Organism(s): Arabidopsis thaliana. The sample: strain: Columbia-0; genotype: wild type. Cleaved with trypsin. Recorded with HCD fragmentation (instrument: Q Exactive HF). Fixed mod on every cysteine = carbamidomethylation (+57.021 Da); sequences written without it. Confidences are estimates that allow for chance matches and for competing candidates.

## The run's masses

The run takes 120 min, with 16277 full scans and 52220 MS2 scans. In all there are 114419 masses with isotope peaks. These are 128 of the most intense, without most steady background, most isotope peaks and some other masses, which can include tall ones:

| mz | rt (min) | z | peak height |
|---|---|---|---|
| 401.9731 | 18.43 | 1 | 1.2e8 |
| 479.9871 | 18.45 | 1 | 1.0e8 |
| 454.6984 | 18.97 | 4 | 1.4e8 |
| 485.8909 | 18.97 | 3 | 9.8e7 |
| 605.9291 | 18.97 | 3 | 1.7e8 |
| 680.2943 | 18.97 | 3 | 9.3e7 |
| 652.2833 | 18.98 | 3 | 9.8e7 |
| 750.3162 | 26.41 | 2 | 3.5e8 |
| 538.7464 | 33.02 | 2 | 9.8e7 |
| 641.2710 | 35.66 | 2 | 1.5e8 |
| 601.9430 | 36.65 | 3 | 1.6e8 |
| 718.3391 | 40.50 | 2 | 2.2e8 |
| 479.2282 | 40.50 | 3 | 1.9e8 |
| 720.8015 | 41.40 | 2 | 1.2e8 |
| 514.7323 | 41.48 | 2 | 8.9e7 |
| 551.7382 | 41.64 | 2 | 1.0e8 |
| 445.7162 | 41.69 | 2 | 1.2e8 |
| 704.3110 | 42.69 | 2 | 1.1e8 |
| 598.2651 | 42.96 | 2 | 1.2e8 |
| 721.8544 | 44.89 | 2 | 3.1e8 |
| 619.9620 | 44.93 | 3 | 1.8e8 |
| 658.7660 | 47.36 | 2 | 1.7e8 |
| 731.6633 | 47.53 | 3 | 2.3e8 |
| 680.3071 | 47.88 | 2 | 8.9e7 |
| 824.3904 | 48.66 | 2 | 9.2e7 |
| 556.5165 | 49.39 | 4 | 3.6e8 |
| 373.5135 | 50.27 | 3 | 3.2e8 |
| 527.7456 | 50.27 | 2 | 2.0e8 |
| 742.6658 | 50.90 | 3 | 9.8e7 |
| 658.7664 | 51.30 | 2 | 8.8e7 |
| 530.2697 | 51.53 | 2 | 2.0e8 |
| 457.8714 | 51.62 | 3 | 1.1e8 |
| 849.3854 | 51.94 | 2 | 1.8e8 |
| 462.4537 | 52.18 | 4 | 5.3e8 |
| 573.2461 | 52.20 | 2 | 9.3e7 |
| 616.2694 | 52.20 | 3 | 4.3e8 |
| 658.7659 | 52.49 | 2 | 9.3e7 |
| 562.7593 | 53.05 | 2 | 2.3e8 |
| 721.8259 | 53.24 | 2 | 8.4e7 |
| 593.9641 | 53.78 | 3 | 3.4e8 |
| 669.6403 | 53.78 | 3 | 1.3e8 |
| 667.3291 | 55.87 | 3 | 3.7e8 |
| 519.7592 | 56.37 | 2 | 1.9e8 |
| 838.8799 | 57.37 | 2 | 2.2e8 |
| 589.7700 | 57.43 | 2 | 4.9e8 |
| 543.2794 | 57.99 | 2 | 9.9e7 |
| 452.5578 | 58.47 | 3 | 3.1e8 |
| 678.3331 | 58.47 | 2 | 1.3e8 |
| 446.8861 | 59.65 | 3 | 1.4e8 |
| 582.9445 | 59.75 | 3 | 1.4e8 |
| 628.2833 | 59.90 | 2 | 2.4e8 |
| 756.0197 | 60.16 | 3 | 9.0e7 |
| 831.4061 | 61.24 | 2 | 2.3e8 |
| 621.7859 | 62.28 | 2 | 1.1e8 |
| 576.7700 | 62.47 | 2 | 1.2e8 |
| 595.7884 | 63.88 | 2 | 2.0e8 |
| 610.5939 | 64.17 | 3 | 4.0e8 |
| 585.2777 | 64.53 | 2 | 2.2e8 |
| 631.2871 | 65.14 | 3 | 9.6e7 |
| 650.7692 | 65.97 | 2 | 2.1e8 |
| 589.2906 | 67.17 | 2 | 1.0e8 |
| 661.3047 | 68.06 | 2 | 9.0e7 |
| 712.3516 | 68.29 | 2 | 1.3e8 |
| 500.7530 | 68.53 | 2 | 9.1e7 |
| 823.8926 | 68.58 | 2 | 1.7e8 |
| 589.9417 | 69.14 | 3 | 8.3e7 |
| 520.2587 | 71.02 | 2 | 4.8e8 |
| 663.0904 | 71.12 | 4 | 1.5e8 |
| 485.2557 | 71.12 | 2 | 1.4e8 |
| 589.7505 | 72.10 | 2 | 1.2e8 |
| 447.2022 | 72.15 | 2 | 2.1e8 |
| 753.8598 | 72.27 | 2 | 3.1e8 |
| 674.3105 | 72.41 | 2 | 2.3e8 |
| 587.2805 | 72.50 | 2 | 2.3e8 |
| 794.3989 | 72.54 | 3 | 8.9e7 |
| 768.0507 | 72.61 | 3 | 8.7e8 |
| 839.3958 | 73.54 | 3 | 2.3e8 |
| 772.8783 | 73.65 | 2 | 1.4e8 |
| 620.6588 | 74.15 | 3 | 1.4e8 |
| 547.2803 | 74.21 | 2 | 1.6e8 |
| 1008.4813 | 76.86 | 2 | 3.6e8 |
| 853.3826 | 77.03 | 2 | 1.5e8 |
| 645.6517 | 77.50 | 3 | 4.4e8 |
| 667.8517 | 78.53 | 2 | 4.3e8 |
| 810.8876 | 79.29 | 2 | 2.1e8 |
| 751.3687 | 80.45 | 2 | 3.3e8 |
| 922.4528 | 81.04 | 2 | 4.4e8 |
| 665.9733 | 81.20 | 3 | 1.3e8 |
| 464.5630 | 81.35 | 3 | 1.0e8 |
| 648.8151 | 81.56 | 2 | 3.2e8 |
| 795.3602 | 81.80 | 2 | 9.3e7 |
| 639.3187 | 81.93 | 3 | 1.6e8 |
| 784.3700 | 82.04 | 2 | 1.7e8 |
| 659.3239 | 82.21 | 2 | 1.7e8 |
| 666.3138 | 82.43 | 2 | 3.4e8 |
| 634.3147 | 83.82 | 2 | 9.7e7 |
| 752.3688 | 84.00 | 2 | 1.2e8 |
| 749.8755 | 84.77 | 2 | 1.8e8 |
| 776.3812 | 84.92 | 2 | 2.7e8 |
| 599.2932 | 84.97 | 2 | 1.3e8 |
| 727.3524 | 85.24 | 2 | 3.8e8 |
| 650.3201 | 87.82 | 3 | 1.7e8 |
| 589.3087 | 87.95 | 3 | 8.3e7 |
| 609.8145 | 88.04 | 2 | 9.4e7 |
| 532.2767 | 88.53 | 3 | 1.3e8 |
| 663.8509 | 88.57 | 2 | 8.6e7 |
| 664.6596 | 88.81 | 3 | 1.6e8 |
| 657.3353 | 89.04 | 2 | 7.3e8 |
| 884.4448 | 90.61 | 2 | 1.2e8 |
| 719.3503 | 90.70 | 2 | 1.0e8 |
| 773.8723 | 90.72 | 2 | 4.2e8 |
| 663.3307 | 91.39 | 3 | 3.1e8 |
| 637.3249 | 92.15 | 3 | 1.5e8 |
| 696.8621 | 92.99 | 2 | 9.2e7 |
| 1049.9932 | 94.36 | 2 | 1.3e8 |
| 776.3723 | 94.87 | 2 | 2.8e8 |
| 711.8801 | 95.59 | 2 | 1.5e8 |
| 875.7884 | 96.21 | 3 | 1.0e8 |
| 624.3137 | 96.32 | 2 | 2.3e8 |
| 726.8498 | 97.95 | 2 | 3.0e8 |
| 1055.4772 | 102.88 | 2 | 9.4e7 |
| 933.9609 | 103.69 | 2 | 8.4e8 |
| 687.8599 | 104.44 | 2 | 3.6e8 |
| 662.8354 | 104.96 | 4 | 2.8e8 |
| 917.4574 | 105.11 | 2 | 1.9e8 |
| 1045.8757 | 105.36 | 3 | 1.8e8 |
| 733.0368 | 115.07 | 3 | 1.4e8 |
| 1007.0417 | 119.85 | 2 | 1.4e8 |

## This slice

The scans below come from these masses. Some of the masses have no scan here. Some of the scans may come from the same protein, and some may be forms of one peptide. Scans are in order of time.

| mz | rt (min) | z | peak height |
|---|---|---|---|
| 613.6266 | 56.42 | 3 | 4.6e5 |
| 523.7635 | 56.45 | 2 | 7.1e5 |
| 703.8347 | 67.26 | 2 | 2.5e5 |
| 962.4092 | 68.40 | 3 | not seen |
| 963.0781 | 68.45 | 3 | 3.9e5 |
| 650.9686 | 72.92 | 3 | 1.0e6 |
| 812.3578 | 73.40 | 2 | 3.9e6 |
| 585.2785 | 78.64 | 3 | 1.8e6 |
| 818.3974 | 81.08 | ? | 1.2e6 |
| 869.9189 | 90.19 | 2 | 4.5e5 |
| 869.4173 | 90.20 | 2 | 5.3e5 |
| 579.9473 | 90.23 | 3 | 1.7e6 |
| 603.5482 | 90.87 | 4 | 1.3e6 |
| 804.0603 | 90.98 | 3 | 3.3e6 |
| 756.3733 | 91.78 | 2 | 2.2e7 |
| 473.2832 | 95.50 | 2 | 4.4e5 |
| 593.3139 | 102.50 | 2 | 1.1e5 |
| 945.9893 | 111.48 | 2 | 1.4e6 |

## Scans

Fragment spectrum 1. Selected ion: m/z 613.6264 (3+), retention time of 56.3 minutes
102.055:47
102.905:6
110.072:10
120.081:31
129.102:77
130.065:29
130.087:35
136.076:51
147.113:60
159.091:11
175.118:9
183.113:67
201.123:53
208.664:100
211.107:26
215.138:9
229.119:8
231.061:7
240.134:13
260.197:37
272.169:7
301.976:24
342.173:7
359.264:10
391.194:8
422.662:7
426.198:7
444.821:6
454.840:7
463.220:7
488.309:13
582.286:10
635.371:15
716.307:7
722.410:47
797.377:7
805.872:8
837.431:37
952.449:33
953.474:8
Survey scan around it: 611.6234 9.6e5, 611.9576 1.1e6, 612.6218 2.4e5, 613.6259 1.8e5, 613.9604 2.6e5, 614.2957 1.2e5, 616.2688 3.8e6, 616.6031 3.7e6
Best hit: EVEKNEGTDDSFEVIK
Match confidence: 99%
From: Calmodulin-binding domain-containing protein (AXX17_At5g36790, A0A178UL47)
Peak labels:
102.055:47 (a1)
102.905:6 (?)
110.072:10 (?)
120.081:31 (imm(F))
129.102:77 (y1-H2O)
130.065:29 (?)
130.087:35 (y1-NH3)
136.076:51 (?)
147.113:60 (y1)
159.091:11 (?)
175.118:9 (?)
183.113:67 (?)
201.123:53 (a2)
208.664:100 (?)
211.107:26 (b2-H2O)
215.138:9 (?)
229.119:8 (b2)
231.061:7 (DD internal)
240.134:13 (?)
260.197:37 (y2)
272.169:7 (?)
301.976:24 (?)
342.173:7 (?)
359.264:10 (y3)
391.194:8 (?)
422.662:7 (?)
426.198:7 (?)
444.821:6 (?)
454.840:7 (?)
463.220:7 (SFEV internal)
488.309:13 (y4)
582.286:10 (b5-H2O)
635.371:15 (y5)
716.307:7 (?)
722.410:47 (y6)
797.377:7 (y14-NH3++)
805.872:8 (y14++)
837.431:37 (y7)
952.449:33 (y8)
953.474:8 (?)

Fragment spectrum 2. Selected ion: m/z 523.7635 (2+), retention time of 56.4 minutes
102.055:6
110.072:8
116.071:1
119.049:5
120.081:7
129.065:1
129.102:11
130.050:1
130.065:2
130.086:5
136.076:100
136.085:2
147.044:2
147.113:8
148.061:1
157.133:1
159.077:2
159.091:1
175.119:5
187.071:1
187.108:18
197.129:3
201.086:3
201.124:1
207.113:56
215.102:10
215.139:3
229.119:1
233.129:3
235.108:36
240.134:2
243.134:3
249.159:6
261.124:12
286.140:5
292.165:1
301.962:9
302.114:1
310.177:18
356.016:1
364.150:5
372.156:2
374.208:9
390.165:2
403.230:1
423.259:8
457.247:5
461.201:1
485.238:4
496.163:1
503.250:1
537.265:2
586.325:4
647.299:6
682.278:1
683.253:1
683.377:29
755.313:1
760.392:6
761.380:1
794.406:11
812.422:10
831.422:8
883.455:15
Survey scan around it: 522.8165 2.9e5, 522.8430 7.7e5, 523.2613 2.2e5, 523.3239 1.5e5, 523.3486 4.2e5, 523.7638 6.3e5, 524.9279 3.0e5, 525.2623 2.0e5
Best hit: YAEPYIYK
Match confidence: 99%
From: Plant invertase/pectin methylesterase inhibitor superfamily protein (MQD22.12, Q9FJR3)
Peak labels:
102.055:6 (imm(E))
110.072:8 (?)
116.071:1 (?)
119.049:5 (?)
120.081:7 (?)
129.065:1 (?)
129.102:11 (y1-H2O)
130.050:1 (?)
130.065:2 (?)
130.086:5 (y1-NH3)
136.076:100 (imm(Y))
136.085:2 (?)
147.044:2 (?)
147.113:8 (y1)
148.061:1 (?)
157.133:1 (?)
159.077:2 (?)
159.091:1 (?)
175.119:5 (?)
187.071:1 (?)
187.108:18 (?)
197.129:3 (?)
201.086:3 (AE internal)
201.124:1 (?)
207.113:56 (a2)
215.102:10 (?)
215.139:3 (?)
229.119:1 (?)
233.129:3 (PY-CO internal)
235.108:36 (b2)
240.134:2 (?)
243.134:3 (?)
249.159:6 (?)
261.124:12 (PY internal)
286.140:5 (?)
292.165:1 (y2-H2O)
301.962:9 (?)
302.114:1 (?)
310.177:18 (y2)
356.016:1 (?)
364.150:5 (b3)
372.156:2 (EPY-H2O internal)
374.208:9 (PYI internal)
390.165:2 (EPY internal)
403.230:1 (?)
423.259:8 (y3)
457.247:5 (?)
461.201:1 (b4)
485.238:4 (?)
496.163:1 (?)
503.250:1 (EPYI internal)
537.265:2 (?)
586.325:4 (y4)
647.299:6 (?)
682.278:1 (?)
683.253:1 (?)
683.377:29 (y5)
755.313:1 (?)
760.392:6 (?)
761.380:1 (?)
794.406:11 (y6-H2O)
812.422:10 (y6)
831.422:8 (?)
883.455:15 (y7)

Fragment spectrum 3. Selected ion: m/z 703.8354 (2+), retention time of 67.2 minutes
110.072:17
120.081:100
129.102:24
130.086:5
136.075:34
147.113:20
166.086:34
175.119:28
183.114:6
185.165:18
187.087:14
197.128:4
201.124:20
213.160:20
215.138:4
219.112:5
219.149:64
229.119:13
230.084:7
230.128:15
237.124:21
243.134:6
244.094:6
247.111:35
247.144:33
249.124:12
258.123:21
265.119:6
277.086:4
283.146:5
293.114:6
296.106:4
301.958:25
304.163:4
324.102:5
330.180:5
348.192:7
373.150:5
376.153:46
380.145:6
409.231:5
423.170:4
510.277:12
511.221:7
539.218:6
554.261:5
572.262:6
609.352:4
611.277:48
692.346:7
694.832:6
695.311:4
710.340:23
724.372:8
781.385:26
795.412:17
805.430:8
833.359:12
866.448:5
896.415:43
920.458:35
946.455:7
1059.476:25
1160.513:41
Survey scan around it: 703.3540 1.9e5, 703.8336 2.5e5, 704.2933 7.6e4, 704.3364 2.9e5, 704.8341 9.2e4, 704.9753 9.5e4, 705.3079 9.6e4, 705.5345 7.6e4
Best hit: VFTYDAVGSYER
Match confidence: 99%
From: Proteasome subunit beta type-1 (PBF1, P42742)
Peak labels:
110.072:17 (?)
120.081:100 (imm(F))
129.102:24 (?)
130.086:5 (?)
136.075:34 (imm(Y))
147.113:20 (?)
166.086:34 (?)
175.119:28 (y1)
183.114:6 (?)
185.165:18 (?)
187.087:14 (?)
197.128:4 (?)
201.124:20 (?)
213.160:20 (?)
215.138:4 (?)
219.112:5 (?)
219.149:64 (a2)
229.119:13 (?)
230.084:7 (?)
230.128:15 (?)
237.124:21 (TY-CO internal)
243.134:6 (?)
244.094:6 (?)
247.111:35 (?)
247.144:33 (b2)
249.124:12 (FT internal)
258.123:21 (?)
265.119:6 (TY internal)
277.086:4 (?)
283.146:5 (?)
293.114:6 (YE internal)
296.106:4 (?)
301.958:25 (?)
304.163:4 (y2)
324.102:5 (?)
330.180:5 (b3-H2O)
348.192:7 (b3)
373.150:5 (?)
376.153:46 (?)
380.145:6 (TYD internal)
409.231:5 (?)
423.170:4 (?)
510.277:12 (?)
511.221:7 (?)
539.218:6 (?)
554.261:5 (y4)
572.262:6 (y10-NH3++)
609.352:4 (?)
611.277:48 (y5)
692.346:7 (y6-H2O)
694.832:6 (parent-H2O++)
695.311:4 (parent-NH3++)
710.340:23 (y6)
724.372:8 (?)
781.385:26 (y7)
795.412:17 (?)
805.430:8 (?)
833.359:12 (?)
866.448:5 (?)
896.415:43 (y8)
920.458:35 (?)
946.455:7 (?)
1059.476:25 (y9)
1160.513:41 (y10)

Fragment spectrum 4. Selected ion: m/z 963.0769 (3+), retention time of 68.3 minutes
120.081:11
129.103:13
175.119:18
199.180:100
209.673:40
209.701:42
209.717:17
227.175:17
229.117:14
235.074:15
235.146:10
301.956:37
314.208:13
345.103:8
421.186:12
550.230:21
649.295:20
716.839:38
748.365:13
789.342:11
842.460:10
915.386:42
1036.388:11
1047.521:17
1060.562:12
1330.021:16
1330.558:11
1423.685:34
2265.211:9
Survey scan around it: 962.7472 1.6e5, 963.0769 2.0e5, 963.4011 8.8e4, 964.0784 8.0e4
Best hit: LISM[Oxidation]VDDSFHCENCNGELVVECNK via the M+2 peak
Match confidence: 45%
Could also be: LISM[Oxidation]VDDSFHCENCN[Deamidated]GELVVECNK via the M+1 peak [35%]; LISM[Oxidation]VDDSFHCEN[Deamidated]CNGELVVECNK via the M+1 peak [5%]
A deamidated peptide is hard to tell from a heavier isotope of the unmodified one.
From: HTH TFE/IIEalpha-type domain-containing protein (AXX17_At1g02520, A0A178W3V3)
Peak labels for the first candidate:
120.081:11 (imm(F))
129.103:13 (y1-H2O)
175.119:18 (?)
199.180:100 (a2)
209.673:40 (?)
209.701:42 (?)
209.717:17 (?)
227.175:17 (b2)
229.117:14 (?)
235.074:15 (?)
235.146:10 (?)
301.956:37 (?)
314.208:13 (b3)
345.103:8 (?)
421.186:12 (y3)
550.230:21 (y4)
649.295:20 (y5)
716.839:38 (?)
748.365:13 (y6)
789.342:11 (?)
842.460:10 (?)
915.386:42 (?)
1036.388:11 (?)
1047.521:17 (y9)
1060.562:12 (?)
1330.021:16 (y22++)
1330.558:11 (?)
1423.685:34 (?)
2265.211:9 (?)

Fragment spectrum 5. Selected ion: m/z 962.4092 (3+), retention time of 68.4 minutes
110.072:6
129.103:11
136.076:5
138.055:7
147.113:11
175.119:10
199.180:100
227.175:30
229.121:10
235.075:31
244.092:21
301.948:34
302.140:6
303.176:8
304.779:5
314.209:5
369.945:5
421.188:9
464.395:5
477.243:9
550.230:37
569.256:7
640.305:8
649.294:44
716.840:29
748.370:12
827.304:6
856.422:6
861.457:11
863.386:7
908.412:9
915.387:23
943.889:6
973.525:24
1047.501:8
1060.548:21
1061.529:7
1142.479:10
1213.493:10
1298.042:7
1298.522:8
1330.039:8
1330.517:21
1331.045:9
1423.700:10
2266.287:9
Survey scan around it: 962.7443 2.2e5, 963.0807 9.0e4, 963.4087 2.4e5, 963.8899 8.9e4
Best hit: LISM[Oxidation]VDDSFHCENCNGELVVECNK
Match confidence: 90%
From: HTH TFE/IIEalpha-type domain-containing protein (AXX17_At1g02520, A0A178W3V3)
Peak labels:
110.072:6 (imm(H))
129.103:11 (y1-H2O)
136.076:5 (?)
138.055:7 (?)
147.113:11 (y1)
175.119:10 (?)
199.180:100 (a2)
227.175:30 (b2)
229.121:10 (VE internal)
235.075:31 (SM[Oxidation] internal)
244.092:21 (EN internal)
301.948:34 (?)
302.140:6 (?)
303.176:8 (?)
304.779:5 (?)
314.209:5 (b3)
369.945:5 (?)
421.188:9 (y3)
464.395:5 (?)
477.243:9 (?)
550.230:37 (y4)
569.256:7 (?)
640.305:8 (?)
649.294:44 (y5)
716.840:29 (?)
748.370:12 (y6)
827.304:6 (?)
856.422:6 (?)
861.457:11 (y7)
863.386:7 (?)
908.412:9 (?)
915.387:23 (?)
943.889:6 (?)
973.525:24 (?)
1047.501:8 (y9)
1060.548:21 (?)
1061.529:7 (?)
1142.479:10 (?)
1213.493:10 (?)
1298.042:7 (y22-CH4SO++)
1298.522:8 (?)
1330.039:8 (y22++)
1330.517:21 (?)
1331.045:9 (?)
1423.700:10 (?)
2266.287:9 (?)

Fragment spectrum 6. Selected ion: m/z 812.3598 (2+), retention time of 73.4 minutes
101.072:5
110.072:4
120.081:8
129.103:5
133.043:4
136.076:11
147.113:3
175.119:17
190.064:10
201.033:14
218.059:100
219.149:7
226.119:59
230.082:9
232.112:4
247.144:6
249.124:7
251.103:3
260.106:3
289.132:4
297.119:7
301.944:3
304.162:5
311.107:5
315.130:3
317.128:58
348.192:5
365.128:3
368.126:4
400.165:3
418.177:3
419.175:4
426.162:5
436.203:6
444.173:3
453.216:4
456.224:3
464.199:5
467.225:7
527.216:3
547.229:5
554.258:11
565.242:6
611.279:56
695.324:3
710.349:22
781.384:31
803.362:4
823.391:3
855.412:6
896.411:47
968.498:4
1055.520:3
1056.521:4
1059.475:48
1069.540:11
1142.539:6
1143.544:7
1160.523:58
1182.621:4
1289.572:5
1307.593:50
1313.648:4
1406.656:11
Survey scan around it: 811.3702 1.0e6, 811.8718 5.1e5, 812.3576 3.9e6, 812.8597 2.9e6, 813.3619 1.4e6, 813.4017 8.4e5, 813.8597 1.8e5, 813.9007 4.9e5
Against scan 3, this peptide measures about 217.05 Da heavier. Recurring here: scan 3's y2, y4, y5, y6, y7, y8, y9 and y10. Shifted by that mass: that scan's b2 to 464.199 (b4 here), b3 to 565.242 (b5 here).
Best hit: GCVFTYDAVGSYER
Match confidence: 99%
From: Proteasome subunit beta type-1 (PBF1, P42742)
Peak labels:
101.072:5 (?)
110.072:4 (?)
120.081:8 (imm(F))
129.103:5 (?)
133.043:4 (imm(C(cam)))
136.076:11 (imm(Y))
147.113:3 (?)
175.119:17 (y1)
190.064:10 (a2)
201.033:14 (?)
218.059:100 (b2)
219.149:7 (VF-CO internal)
226.119:59 (?)
230.082:9 (?)
232.112:4 (CV-CO internal)
247.144:6 (VF internal)
249.124:7 (FT internal)
251.103:3 (SY internal)
260.106:3 (CV internal)
289.132:4 (a3)
297.119:7 (?)
301.944:3 (?)
304.162:5 (y2)
311.107:5 (?)
315.130:3 (?)
317.128:58 (b3)
348.192:5 (VFT internal)
365.128:3 (?)
368.126:4 (?)
400.165:3 (?)
418.177:3 (?)
419.175:4 (?)
426.162:5 (?)
436.203:6 (a4)
444.173:3 (?)
453.216:4 (?)
456.224:3 (?)
464.199:5 (b4)
467.225:7 (y3)
527.216:3 (FTYD internal)
547.229:5 (b5-H2O)
554.258:11 (y4)
565.242:6 (b5)
611.279:56 (y5)
695.324:3 (y12-NH3++)
710.349:22 (y6)
781.384:31 (y7)
803.362:4 (parent-H2O++)
823.391:3 (?)
855.412:6 (?)
896.411:47 (y8)
968.498:4 (?)
1055.520:3 (?)
1056.521:4 (?)
1059.475:48 (y9)
1069.540:11 (?)
1142.539:6 (?)
1143.544:7 (?)
1160.523:58 (y10)
1182.621:4 (?)
1289.572:5 (y11-H2O)
1307.593:50 (y11)
1313.648:4 (?)
1406.656:11 (y12)

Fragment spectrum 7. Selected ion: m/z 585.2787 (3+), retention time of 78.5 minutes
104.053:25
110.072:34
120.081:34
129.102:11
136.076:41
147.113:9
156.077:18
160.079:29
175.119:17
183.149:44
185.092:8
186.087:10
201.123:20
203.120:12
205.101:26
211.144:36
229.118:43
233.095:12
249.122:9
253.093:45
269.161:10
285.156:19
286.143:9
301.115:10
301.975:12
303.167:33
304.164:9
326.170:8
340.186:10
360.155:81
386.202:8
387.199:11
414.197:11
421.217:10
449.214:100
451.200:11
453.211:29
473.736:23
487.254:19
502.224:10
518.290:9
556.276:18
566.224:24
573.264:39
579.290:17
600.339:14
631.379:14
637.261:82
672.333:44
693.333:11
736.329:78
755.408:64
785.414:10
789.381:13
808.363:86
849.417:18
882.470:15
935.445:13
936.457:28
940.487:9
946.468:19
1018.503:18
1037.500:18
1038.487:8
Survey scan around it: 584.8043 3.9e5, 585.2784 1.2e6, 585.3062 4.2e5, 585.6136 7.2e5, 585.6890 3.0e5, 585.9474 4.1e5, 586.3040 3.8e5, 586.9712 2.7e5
Best hit: HDPVPFDPLVADM[Oxidation]ER
Match confidence: 99%
From: Calcium-binding EF hand family protein (MAH20.14, Q9FNN0)
Peak labels:
104.053:25 (imm(M))
110.072:34 (imm(H))
120.081:34 (imm(F))
129.102:11 (?)
136.076:41 (?)
147.113:9 (?)
156.077:18 (?)
160.079:29 (?)
175.119:17 (y1)
183.149:44 (PL-CO internal)
185.092:8 (?)
186.087:10 (?)
201.123:20 (?)
203.120:12 (?)
205.101:26 (?)
211.144:36 (PL internal)
229.118:43 (?)
233.095:12 (?)
249.122:9 (?)
253.093:45 (b2)
269.161:10 (?)
285.156:19 (?)
286.143:9 (?)
301.115:10 (?)
301.975:12 (?)
303.167:33 (?)
304.164:9 (y2)
326.170:8 (DPL internal)
340.186:10 (?)
360.155:81 (y6-NH3++)
386.202:8 (?)
387.199:11 (y3-CH4SO)
414.197:11 (?)
421.217:10 (a4)
449.214:100 (b4)
451.200:11 (y3)
453.211:29 (b8++)
473.736:23 (y8++)
487.254:19 (?)
502.224:10 (y4-CH4SO)
518.290:9 (?)
556.276:18 (PVPFD internal)
566.224:24 (y4)
573.264:39 (y5-CH4SO)
579.290:17 (?)
600.339:14 (?)
631.379:14 (?)
637.261:82 (y5)
672.333:44 (y6-CH4SO)
693.333:11 (b6)
736.329:78 (y6)
755.408:64 (?)
785.414:10 (y7-CH4SO)
789.381:13 (?)
808.363:86 (b7)
849.417:18 (y7)
882.470:15 (y8-CH4SO)
935.445:13 (?)
936.457:28 (?)
940.487:9 (?)
946.468:19 (y8)
1018.503:18 (b9)
1037.500:18 (?)
1038.487:8 (?)

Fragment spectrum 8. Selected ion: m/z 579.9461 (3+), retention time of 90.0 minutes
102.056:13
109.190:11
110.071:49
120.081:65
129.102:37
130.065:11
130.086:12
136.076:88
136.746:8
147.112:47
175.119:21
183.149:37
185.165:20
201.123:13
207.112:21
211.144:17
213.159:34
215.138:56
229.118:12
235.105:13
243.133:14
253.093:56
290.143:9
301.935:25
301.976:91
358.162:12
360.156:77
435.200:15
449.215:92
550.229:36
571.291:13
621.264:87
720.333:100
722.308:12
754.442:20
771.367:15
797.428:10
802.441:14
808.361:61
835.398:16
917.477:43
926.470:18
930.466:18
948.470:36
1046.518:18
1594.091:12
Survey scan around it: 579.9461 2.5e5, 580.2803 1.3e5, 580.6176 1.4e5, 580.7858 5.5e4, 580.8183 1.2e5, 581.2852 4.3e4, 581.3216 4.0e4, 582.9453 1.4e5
Relative to scan 7, the neutral mass is about 16.00 Da lighter. Shared peaks include scan 7's b2, b4, b7 and y1. Shifted by that mass: scan 7's y3 to 435.200, y4 to 550.229, y5 to 621.264, y6 to 720.333, y8 to 930.466.
Best hit: HDPVPFDPLVADMER
Match confidence: 99%
From: Calcium-binding EF hand family protein (MAH20.14, Q9FNN0)
Peak labels:
102.056:13 (imm(E))
109.190:11 (?)
110.071:49 (imm(H))
120.081:65 (imm(F))
129.102:37 (?)
130.065:11 (?)
130.086:12 (?)
136.076:88 (?)
136.746:8 (?)
147.112:47 (?)
175.119:21 (y1)
183.149:37 (?)
185.165:20 (?)
201.123:13 (?)
207.112:21 (?)
211.144:17 (?)
213.159:34 (?)
215.138:56 (?)
229.118:12 (?)
235.105:13 (?)
243.133:14 (?)
253.093:56 (b2)
290.143:9 (?)
301.935:25 (?)
301.976:91 (?)
358.162:12 (?)
360.156:77 (PFD internal)
435.200:15 (y3)
449.215:92 (b4)
550.229:36 (y4)
571.291:13 (?)
621.264:87 (y5)
720.333:100 (y6)
722.308:12 (?)
754.442:20 (?)
771.367:15 (?)
797.428:10 (?)
802.441:14 (?)
808.361:61 (b7)
835.398:16 (?)
917.477:43 (?)
926.470:18 (?)
930.466:18 (y8)
948.470:36 (?)
1046.518:18 (?)
1594.091:12 (?)

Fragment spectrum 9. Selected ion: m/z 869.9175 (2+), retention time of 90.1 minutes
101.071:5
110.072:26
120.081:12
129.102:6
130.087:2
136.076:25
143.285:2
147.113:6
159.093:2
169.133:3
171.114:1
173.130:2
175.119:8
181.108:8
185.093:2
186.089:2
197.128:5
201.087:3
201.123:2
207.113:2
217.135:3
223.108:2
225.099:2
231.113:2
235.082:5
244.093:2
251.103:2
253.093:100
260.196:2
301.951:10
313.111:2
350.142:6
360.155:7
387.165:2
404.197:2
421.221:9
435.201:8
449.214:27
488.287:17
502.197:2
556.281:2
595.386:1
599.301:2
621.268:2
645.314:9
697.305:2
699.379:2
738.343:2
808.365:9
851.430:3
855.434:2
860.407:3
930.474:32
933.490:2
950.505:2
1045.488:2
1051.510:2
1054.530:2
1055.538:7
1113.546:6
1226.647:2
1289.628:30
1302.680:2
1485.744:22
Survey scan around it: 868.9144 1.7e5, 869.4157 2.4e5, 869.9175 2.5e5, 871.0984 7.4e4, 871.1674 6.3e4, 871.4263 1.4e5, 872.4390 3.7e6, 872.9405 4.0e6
Best hit: HDPVPFDPLVADMER via the M+1 peak
Match confidence: 99%
From: Calcium-binding EF hand family protein (MAH20.14, Q9FNN0)
Peak labels:
101.071:5 (?)
110.072:26 (imm(H))
120.081:12 (imm(F))
129.102:6 (?)
130.087:2 (?)
136.076:25 (?)
143.285:2 (?)
147.113:6 (?)
159.093:2 (?)
169.133:3 (PV-CO internal)
171.114:1 (VA internal)
173.130:2 (?)
175.119:8 (y1)
181.108:8 (?)
185.093:2 (?)
186.089:2 (?)
197.128:5 (PV internal)
201.087:3 (?)
201.123:2 (?)
207.113:2 (?)
217.135:3 (?)
223.108:2 (?)
225.099:2 (a2)
231.113:2 (?)
235.082:5 (b2-H2O)
244.093:2 (?)
251.103:2 (?)
253.093:100 (b2)
260.196:2 (?)
301.951:10 (?)
313.111:2 (?)
350.142:6 (b3)
360.155:7 (PFD internal)
387.165:2 (?)
404.197:2 (?)
421.221:9 (a4)
435.201:8 (y3)
449.214:27 (b4)
488.287:17 (?)
502.197:2 (?)
556.281:2 (PVPFD internal)
595.386:1 (?)
599.301:2 (?)
621.268:2 (y5)
645.314:9 (y11++)
697.305:2 (?)
699.379:2 (?)
738.343:2 (?)
808.365:9 (b7)
851.430:3 (?)
855.434:2 (?)
860.407:3 (parent-H2O++)
930.474:32 (y8)
933.490:2 (?)
950.505:2 (?)
1045.488:2 (y9)
1051.510:2 (?)
1054.530:2 (?)
1055.538:7 (?)
1113.546:6 (?)
1226.647:2 (?)
1289.628:30 (y11)
1302.680:2 (?)
1485.744:22 (y13)

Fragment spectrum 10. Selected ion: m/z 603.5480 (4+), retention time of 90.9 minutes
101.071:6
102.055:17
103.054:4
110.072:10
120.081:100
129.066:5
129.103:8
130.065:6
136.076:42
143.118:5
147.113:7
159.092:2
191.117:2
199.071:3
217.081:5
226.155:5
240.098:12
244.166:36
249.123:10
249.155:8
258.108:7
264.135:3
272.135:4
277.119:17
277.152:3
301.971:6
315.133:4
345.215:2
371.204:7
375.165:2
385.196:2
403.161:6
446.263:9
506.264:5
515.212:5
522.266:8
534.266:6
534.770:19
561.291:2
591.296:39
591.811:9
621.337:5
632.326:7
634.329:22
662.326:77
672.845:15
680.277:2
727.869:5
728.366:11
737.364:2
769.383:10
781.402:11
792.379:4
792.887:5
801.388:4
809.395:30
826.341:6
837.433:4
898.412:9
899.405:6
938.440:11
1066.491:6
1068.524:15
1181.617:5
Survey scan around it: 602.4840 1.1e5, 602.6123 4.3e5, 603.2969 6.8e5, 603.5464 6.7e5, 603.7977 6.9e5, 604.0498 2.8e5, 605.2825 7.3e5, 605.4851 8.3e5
Best hit: RDVYGAFEQYLGLEHADTTPK via the M+1 peak
Match confidence: 99%
From: Ubiquitin C-terminal hydrolase 12 (UBP12, Q9FPT1)
Peak labels:
101.071:6 (imm(Q))
102.055:17 (imm(E))
103.054:4 (?)
110.072:10 (imm(H))
120.081:100 (imm(F))
129.066:5 (GA internal)
129.103:8 (y1-H2O)
130.065:6 (?)
136.076:42 (imm(Y))
143.118:5 (?)
147.113:7 (y1)
159.092:2 (?)
191.117:2 (?)
199.071:3 (DT-H2O internal)
217.081:5 (DT internal)
226.155:5 (y2-H2O)
240.098:12 (EQ-H2O internal)
244.166:36 (y2)
249.123:10 (FE-CO internal)
249.155:8 (?)
258.108:7 (EQ internal)
264.135:3 (?)
272.135:4 (b2)
277.119:17 (FE internal)
277.152:3 (YL internal)
301.971:6 (?)
315.133:4 (?)
345.215:2 (y3)
371.204:7 (b3)
375.165:2 (?)
385.196:2 (y7++)
403.161:6 (?)
446.263:9 (y4)
506.264:5 (y9++)
515.212:5 (?)
522.266:8 (?)
534.266:6 (b4)
534.770:19 (y10++)
561.291:2 (y5)
591.296:39 (b5)
591.811:9 (?)
621.337:5 (?)
632.326:7 (y6)
634.329:22 (a6)
662.326:77 (b6)
672.845:15 (y12++)
680.277:2 (?)
727.869:5 (y13-H2O++)
728.366:11 (y13-NH3++)
737.364:2 (?)
769.383:10 (y7)
781.402:11 (a7)
792.379:4 (?)
792.887:5 (y14-NH3++)
801.388:4 (y14++)
809.395:30 (b7)
826.341:6 (?)
837.433:4 (?)
898.412:9 (?)
899.405:6 (?)
938.440:11 (b8)
1066.491:6 (b9)
1068.524:15 (y10)
1181.617:5 (y11)

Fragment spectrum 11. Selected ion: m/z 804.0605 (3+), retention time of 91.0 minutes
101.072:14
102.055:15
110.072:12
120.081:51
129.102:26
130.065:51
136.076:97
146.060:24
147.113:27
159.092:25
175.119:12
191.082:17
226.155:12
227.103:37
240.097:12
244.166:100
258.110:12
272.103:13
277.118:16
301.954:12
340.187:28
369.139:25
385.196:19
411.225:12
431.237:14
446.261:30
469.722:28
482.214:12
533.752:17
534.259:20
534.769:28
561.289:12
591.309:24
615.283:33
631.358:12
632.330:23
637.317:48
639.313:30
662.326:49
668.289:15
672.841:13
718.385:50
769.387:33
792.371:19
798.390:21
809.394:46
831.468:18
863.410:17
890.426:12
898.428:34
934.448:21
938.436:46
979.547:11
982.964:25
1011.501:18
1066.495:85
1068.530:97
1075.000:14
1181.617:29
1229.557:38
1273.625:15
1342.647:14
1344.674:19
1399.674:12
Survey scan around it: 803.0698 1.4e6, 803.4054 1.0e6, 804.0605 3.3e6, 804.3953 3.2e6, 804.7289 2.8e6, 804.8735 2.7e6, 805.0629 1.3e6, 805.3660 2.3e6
Best hit: RDVYGAFEQYLGLEHADTTPK
Match confidence: 99%
From: Ubiquitin C-terminal hydrolase 12 (UBP12, Q9FPT1)
Peak labels:
101.072:14 (imm(Q))
102.055:15 (imm(E))
110.072:12 (imm(H))
120.081:51 (imm(F))
129.102:26 (y1-H2O)
130.065:51 (?)
136.076:97 (imm(Y))
146.060:24 (?)
147.113:27 (y1)
159.092:25 (?)
175.119:12 (?)
191.082:17 (?)
226.155:12 (y2-H2O)
227.103:37 (?)
240.097:12 (EQ-H2O internal)
244.166:100 (y2)
258.110:12 (EQ internal)
272.103:13 (?)
277.118:16 (FE internal)
301.954:12 (?)
340.187:28 (?)
369.139:25 (?)
385.196:19 (y7++)
411.225:12 (?)
431.237:14 (?)
446.261:30 (y4)
469.722:28 (b8++)
482.214:12 (?)
533.752:17 (b9++)
534.259:20 (EQYL internal)
534.769:28 (y10++)
561.289:12 (y5)
591.309:24 (y11++)
615.283:33 (b10++)
631.358:12 (?)
632.330:23 (y6)
637.317:48 (?)
639.313:30 (?)
662.326:49 (b6)
668.289:15 (?)
672.841:13 (y12++)
718.385:50 (?)
769.387:33 (y7)
792.371:19 (b7-NH3)
798.390:21 (parent-NH3+++)
809.394:46 (b7)
831.468:18 (?)
863.410:17 (?)
890.426:12 (?)
898.428:34 (y8)
934.448:21 (?)
938.436:46 (b8)
979.547:11 (?)
982.964:25 (b17++)
1011.501:18 (y9)
1066.495:85 (b9)
1068.530:97 (y10)
1075.000:14 (b19-H2O++)
1181.617:29 (y11)
1229.557:38 (b10)
1273.625:15 (?)
1342.647:14 (b11)
1344.674:19 (y12)
1399.674:12 (b12)

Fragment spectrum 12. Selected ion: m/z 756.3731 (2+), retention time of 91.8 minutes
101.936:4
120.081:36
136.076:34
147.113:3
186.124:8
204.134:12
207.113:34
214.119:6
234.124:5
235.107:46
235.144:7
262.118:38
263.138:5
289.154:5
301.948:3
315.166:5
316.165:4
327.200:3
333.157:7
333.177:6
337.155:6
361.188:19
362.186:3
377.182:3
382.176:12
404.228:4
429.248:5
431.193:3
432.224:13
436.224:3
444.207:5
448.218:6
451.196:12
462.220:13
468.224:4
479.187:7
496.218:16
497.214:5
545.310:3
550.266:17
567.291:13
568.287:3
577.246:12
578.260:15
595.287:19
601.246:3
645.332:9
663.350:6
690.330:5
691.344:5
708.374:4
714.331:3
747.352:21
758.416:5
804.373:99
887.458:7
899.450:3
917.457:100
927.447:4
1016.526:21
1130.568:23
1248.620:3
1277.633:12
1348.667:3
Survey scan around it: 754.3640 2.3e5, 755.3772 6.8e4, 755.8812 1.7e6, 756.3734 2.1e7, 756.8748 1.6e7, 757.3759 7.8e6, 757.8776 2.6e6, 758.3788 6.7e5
Best hit: YAFNVLGGLDEEGK
Match confidence: 99%
From: Proteasome subunit beta type-1 (PBF1, P42742)
Peak labels:
101.936:4 (?)
120.081:36 (imm(F))
136.076:34 (imm(Y))
147.113:3 (y1)
186.124:8 (y2-H2O)
204.134:12 (y2)
207.113:34 (a2)
214.119:6 (NV internal)
234.124:5 (FN-CO internal)
235.107:46 (b2)
235.144:7 (?)
262.118:38 (FN internal)
263.138:5 (?)
289.154:5 (?)
301.948:3 (?)
315.166:5 (y3-H2O)
316.165:4 (?)
327.200:3 (NVL internal)
333.157:7 (AFN internal)
333.177:6 (y3)
337.155:6 (?)
361.188:19 (FNV internal)
362.186:3 (?)
377.182:3 (?)
382.176:12 (b3)
404.228:4 (?)
429.248:5 (?)
431.193:3 (?)
432.224:13 (AFNV internal)
436.224:3 (?)
444.207:5 (y4-H2O)
448.218:6 (?)
451.196:12 (?)
462.220:13 (y4)
468.224:4 (a4)
479.187:7 (?)
496.218:16 (b4)
497.214:5 (?)
545.310:3 (?)
550.266:17 (?)
567.291:13 (a5)
568.287:3 (?)
577.246:12 (y5)
578.260:15 (b5-NH3)
595.287:19 (b5)
601.246:3 (?)
645.332:9 (?)
663.350:6 (?)
690.330:5 (y6)
691.344:5 (b6-NH3)
708.374:4 (b6)
714.331:3 (?)
747.352:21 (y7)
758.416:5 (?)
804.373:99 (y8)
887.458:7 (?)
899.450:3 (y9-H2O)
917.457:100 (y9)
927.447:4 (?)
1016.526:21 (y10)
1130.568:23 (y11)
1248.620:3 (?)
1277.633:12 (y12)
1348.667:3 (y13)

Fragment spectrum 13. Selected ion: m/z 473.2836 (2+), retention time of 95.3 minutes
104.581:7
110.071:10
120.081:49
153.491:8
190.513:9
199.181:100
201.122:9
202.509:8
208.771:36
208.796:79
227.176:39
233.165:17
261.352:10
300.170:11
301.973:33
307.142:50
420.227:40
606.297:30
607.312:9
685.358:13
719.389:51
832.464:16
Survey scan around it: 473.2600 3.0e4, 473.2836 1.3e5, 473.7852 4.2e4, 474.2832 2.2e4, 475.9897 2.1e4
Best hit: LLLWLCK
Match confidence: 99%
From: Calcium-binding EF hand family protein (MAH20.14, Q9FNN0)
Peak labels:
104.581:7 (?)
110.071:10 (?)
120.081:49 (?)
153.491:8 (?)
190.513:9 (?)
199.181:100 (a2)
201.122:9 (?)
202.509:8 (?)
208.771:36 (?)
208.796:79 (?)
227.176:39 (b2)
233.165:17 (?)
261.352:10 (?)
300.170:11 (LW internal)
301.973:33 (?)
307.142:50 (y2)
420.227:40 (y3)
606.297:30 (y4)
607.312:9 (?)
685.358:13 (?)
719.389:51 (y5)
832.464:16 (y6)

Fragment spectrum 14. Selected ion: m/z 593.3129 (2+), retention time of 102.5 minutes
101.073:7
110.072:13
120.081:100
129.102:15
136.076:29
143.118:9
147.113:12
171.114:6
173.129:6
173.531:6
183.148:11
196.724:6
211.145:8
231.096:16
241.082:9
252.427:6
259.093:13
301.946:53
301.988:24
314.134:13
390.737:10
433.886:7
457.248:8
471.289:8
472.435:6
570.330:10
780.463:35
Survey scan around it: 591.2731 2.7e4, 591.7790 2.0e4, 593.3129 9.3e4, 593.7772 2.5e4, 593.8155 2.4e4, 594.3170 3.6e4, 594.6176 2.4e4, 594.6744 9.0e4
Best hit: EEFPLLFYK
Match confidence: 99%
From: sphingolipid 8-(E/Z)-desaturase (AT9943_LOCUS9591, A0A7G2EHC9)
Peak labels:
101.073:7 (?)
110.072:13 (?)
120.081:100 (imm(F))
129.102:15 (y1-H2O)
136.076:29 (imm(Y))
143.118:9 (?)
147.113:12 (y1)
171.114:6 (?)
173.129:6 (?)
173.531:6 (?)
183.148:11 (PL-CO internal)
196.724:6 (?)
211.145:8 (PL internal)
231.096:16 (a2)
241.082:9 (b2-H2O)
252.427:6 (?)
259.093:13 (b2)
301.946:53 (?)
301.988:24 (?)
314.134:13 (?)
390.737:10 (y6++)
433.886:7 (?)
457.248:8 (y3)
471.289:8 (?)
472.435:6 (?)
570.330:10 (y4)
780.463:35 (y6)

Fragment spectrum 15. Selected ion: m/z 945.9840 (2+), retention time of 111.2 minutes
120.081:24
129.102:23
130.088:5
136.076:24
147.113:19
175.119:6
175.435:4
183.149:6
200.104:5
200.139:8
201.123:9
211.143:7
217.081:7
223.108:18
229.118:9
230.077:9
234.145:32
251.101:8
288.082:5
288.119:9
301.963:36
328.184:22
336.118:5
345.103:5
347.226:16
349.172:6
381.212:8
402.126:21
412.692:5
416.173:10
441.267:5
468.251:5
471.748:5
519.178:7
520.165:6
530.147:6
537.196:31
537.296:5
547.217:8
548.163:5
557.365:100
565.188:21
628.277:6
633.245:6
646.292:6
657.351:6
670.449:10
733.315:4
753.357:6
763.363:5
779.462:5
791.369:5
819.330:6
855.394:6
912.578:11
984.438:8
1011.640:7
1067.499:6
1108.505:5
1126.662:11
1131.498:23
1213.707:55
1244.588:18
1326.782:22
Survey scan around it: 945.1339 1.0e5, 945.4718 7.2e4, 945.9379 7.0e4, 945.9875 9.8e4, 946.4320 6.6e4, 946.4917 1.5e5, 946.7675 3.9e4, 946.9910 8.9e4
Best hit: NDDGYLSDVELLPIISK
Match confidence: 90%
From: Calcium-binding EF hand family protein (MAH20.14, Q9FNN0)
Peak labels:
120.081:24 (?)
129.102:23 (y1-H2O)
130.088:5 (y1-NH3)
136.076:24 (imm(Y))
147.113:19 (y1)
175.119:6 (?)
175.435:4 (?)
183.149:6 (LP-CO internal)
200.104:5 (?)
200.139:8 (?)
201.123:9 (LS internal)
211.143:7 (LP internal)
217.081:7 (?)
223.108:18 (?)
229.118:9 (VE internal)
230.077:9 (b2)
234.145:32 (y2)
251.101:8 (?)
288.082:5 (DDG internal)
288.119:9 (?)
301.963:36 (?)
328.184:22 (?)
336.118:5 (DGY internal)
345.103:5 (b3)
347.226:16 (y3)
349.172:6 (?)
381.212:8 (?)
402.126:21 (b4)
412.692:5 (?)
416.173:10 (?)
441.267:5 (?)
468.251:5 (?)
471.748:5 (?)
519.178:7 (?)
520.165:6 (?)
530.147:6 (?)
537.196:31 (a5)
537.296:5 (?)
547.217:8 (?)
548.163:5 (b5-NH3)
557.365:100 (y5)
565.188:21 (b5)
628.277:6 (?)
633.245:6 (?)
646.292:6 (?)
657.351:6 (?)
670.449:10 (y6)
733.315:4 (?)
753.357:6 (?)
763.363:5 (?)
779.462:5 (?)
791.369:5 (?)
819.330:6 (?)
855.394:6 (?)
912.578:11 (y8)
984.438:8 (?)
1011.640:7 (y9)
1067.499:6 (?)
1108.505:5 (?)
1126.662:11 (y10)
1131.498:23 (?)
1213.707:55 (y11)
1244.588:18 (?)
1326.782:22 (y12)
Likely co-fragmented peptide: SEAQMVIFEAM[Oxidation]DDLFK, charge 2, m/z 945.43; its peaks: 217.081 b2; 288.119 b3; 547.217 b5; 855.394 y7; 984.438 y8; 1131.498 y9; 1244.588 y10

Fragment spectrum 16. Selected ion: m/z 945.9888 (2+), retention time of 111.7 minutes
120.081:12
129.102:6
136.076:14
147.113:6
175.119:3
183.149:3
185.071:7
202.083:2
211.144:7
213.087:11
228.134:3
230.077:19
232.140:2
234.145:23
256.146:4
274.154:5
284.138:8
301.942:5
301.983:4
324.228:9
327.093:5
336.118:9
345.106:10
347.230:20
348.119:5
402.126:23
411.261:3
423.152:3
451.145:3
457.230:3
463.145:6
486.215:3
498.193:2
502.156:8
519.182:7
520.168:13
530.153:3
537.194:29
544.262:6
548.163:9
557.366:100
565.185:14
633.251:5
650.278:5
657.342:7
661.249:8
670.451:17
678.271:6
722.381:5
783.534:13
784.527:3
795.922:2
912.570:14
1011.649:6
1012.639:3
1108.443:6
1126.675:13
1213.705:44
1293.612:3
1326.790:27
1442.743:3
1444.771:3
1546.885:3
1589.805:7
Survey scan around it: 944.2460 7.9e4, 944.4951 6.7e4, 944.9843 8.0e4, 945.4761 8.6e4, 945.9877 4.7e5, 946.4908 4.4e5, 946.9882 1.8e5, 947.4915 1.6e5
Same precursor as scan 15. Recurring here: scan 15's y3, y5, y6, y8, y9, y10, y11 and y12.
Best hit: NDDGYLSDVELLPIISK
Match confidence: 99%
From: Calcium-binding EF hand family protein (MAH20.14, Q9FNN0)
Peak labels:
120.081:12 (?)
129.102:6 (y1-H2O)
136.076:14 (imm(Y))
147.113:6 (y1)
175.119:3 (?)
183.149:3 (LP-CO internal)
185.071:7 (?)
202.083:2 (a2)
211.144:7 (LP internal)
213.087:11 (?)
228.134:3 (?)
230.077:19 (b2)
232.140:2 (?)
234.145:23 (y2)
256.146:4 (?)
274.154:5 (?)
284.138:8 (?)
301.942:5 (?)
301.983:4 (?)
324.228:9 (LLP internal)
327.093:5 (b3-H2O)
336.118:9 (DGY internal)
345.106:10 (b3)
347.230:20 (y3)
348.119:5 (?)
402.126:23 (b4)
411.261:3 (PIIS internal)
423.152:3 (?)
451.145:3 (DDGY internal)
457.230:3 (DVEL internal)
463.145:6 (?)
486.215:3 (?)
498.193:2 (?)
502.156:8 (?)
519.182:7 (?)
520.168:13 (?)
530.153:3 (?)
537.194:29 (a5)
544.262:6 (?)
548.163:9 (b5-NH3)
557.366:100 (y5)
565.185:14 (b5)
633.251:5 (?)
650.278:5 (a6)
657.342:7 (?)
661.249:8 (b6-NH3)
670.451:17 (y6)
678.271:6 (b6)
722.381:5 (?)
783.534:13 (y7)
784.527:3 (?)
795.922:2 (?)
912.570:14 (y8)
1011.649:6 (y9)
1012.639:3 (?)
1108.443:6 (b10)
1126.675:13 (y10)
1213.705:44 (y11)
1293.612:3 (?)
1326.790:27 (y12)
1442.743:3 (?)
1444.771:3 (?)
1546.885:3 (y14)
1589.805:7 (?)

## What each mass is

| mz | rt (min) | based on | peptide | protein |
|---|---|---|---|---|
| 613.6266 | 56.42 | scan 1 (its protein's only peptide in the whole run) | EVEKNEGTDDSFEVIK | Calmodulin-binding domain-containing protein (A0A178UL47) (rests on one peptide) |
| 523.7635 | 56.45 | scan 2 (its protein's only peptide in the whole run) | YAEPYIYK | MQD22.12 (rests on one peptide) |
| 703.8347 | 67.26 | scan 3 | VFTYDAVGSYER | PBF1 |
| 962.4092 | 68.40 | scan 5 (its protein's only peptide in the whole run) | LISM[Oxidation]VDDSFHCENCNGELVVECNK | HTH TFE/IIEalpha-type domain-containing protein (A0A178W3V3) (rests on one peptide) |
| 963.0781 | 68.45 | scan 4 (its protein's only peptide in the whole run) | LISM[Oxidation]VDDSFHCENCNGELVVECNK via the M+2 peak (uncertain) | HTH TFE/IIEalpha-type domain-containing protein (A0A178W3V3) (rests on one peptide) |
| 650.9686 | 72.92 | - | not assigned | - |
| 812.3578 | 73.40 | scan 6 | GCVFTYDAVGSYER | PBF1 |
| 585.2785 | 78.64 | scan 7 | HDPVPFDPLVADM[Oxidation]ER | MAH20.14 |
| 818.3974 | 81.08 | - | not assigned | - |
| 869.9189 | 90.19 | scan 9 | HDPVPFDPLVADMER via the M+1 peak | MAH20.14 |
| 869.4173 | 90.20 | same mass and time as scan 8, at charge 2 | HDPVPFDPLVADMER | MAH20.14 |
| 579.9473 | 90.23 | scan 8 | HDPVPFDPLVADMER | MAH20.14 |
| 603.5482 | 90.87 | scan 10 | RDVYGAFEQYLGLEHADTTPK via the M+1 peak | UBP12 |
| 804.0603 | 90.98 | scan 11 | RDVYGAFEQYLGLEHADTTPK | UBP12 |
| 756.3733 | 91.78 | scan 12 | YAFNVLGGLDEEGK | PBF1 |
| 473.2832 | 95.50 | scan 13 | LLLWLCK | MAH20.14 |
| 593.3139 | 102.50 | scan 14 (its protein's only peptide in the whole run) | EEFPLLFYK | sphingolipid 8-(E/Z)-desaturase (A0A7G2EHC9) (rests on one peptide) |
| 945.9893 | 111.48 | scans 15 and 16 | NDDGYLSDVELLPIISK | MAH20.14 |

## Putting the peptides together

- Scans 3, 6 and 12: 3 peptides of Proteasome subunit beta type-1 (PBF1, P42742). These scans cover residues 111-138 of its 223 residues.
- Scans 7, 8, 9, 13, 15 and 16: 3 peptides of Calcium-binding EF hand family protein (MAH20.14, Q9FNN0). These scans cover residues 56-70, 249-255 and 314-330 of its 391 residues.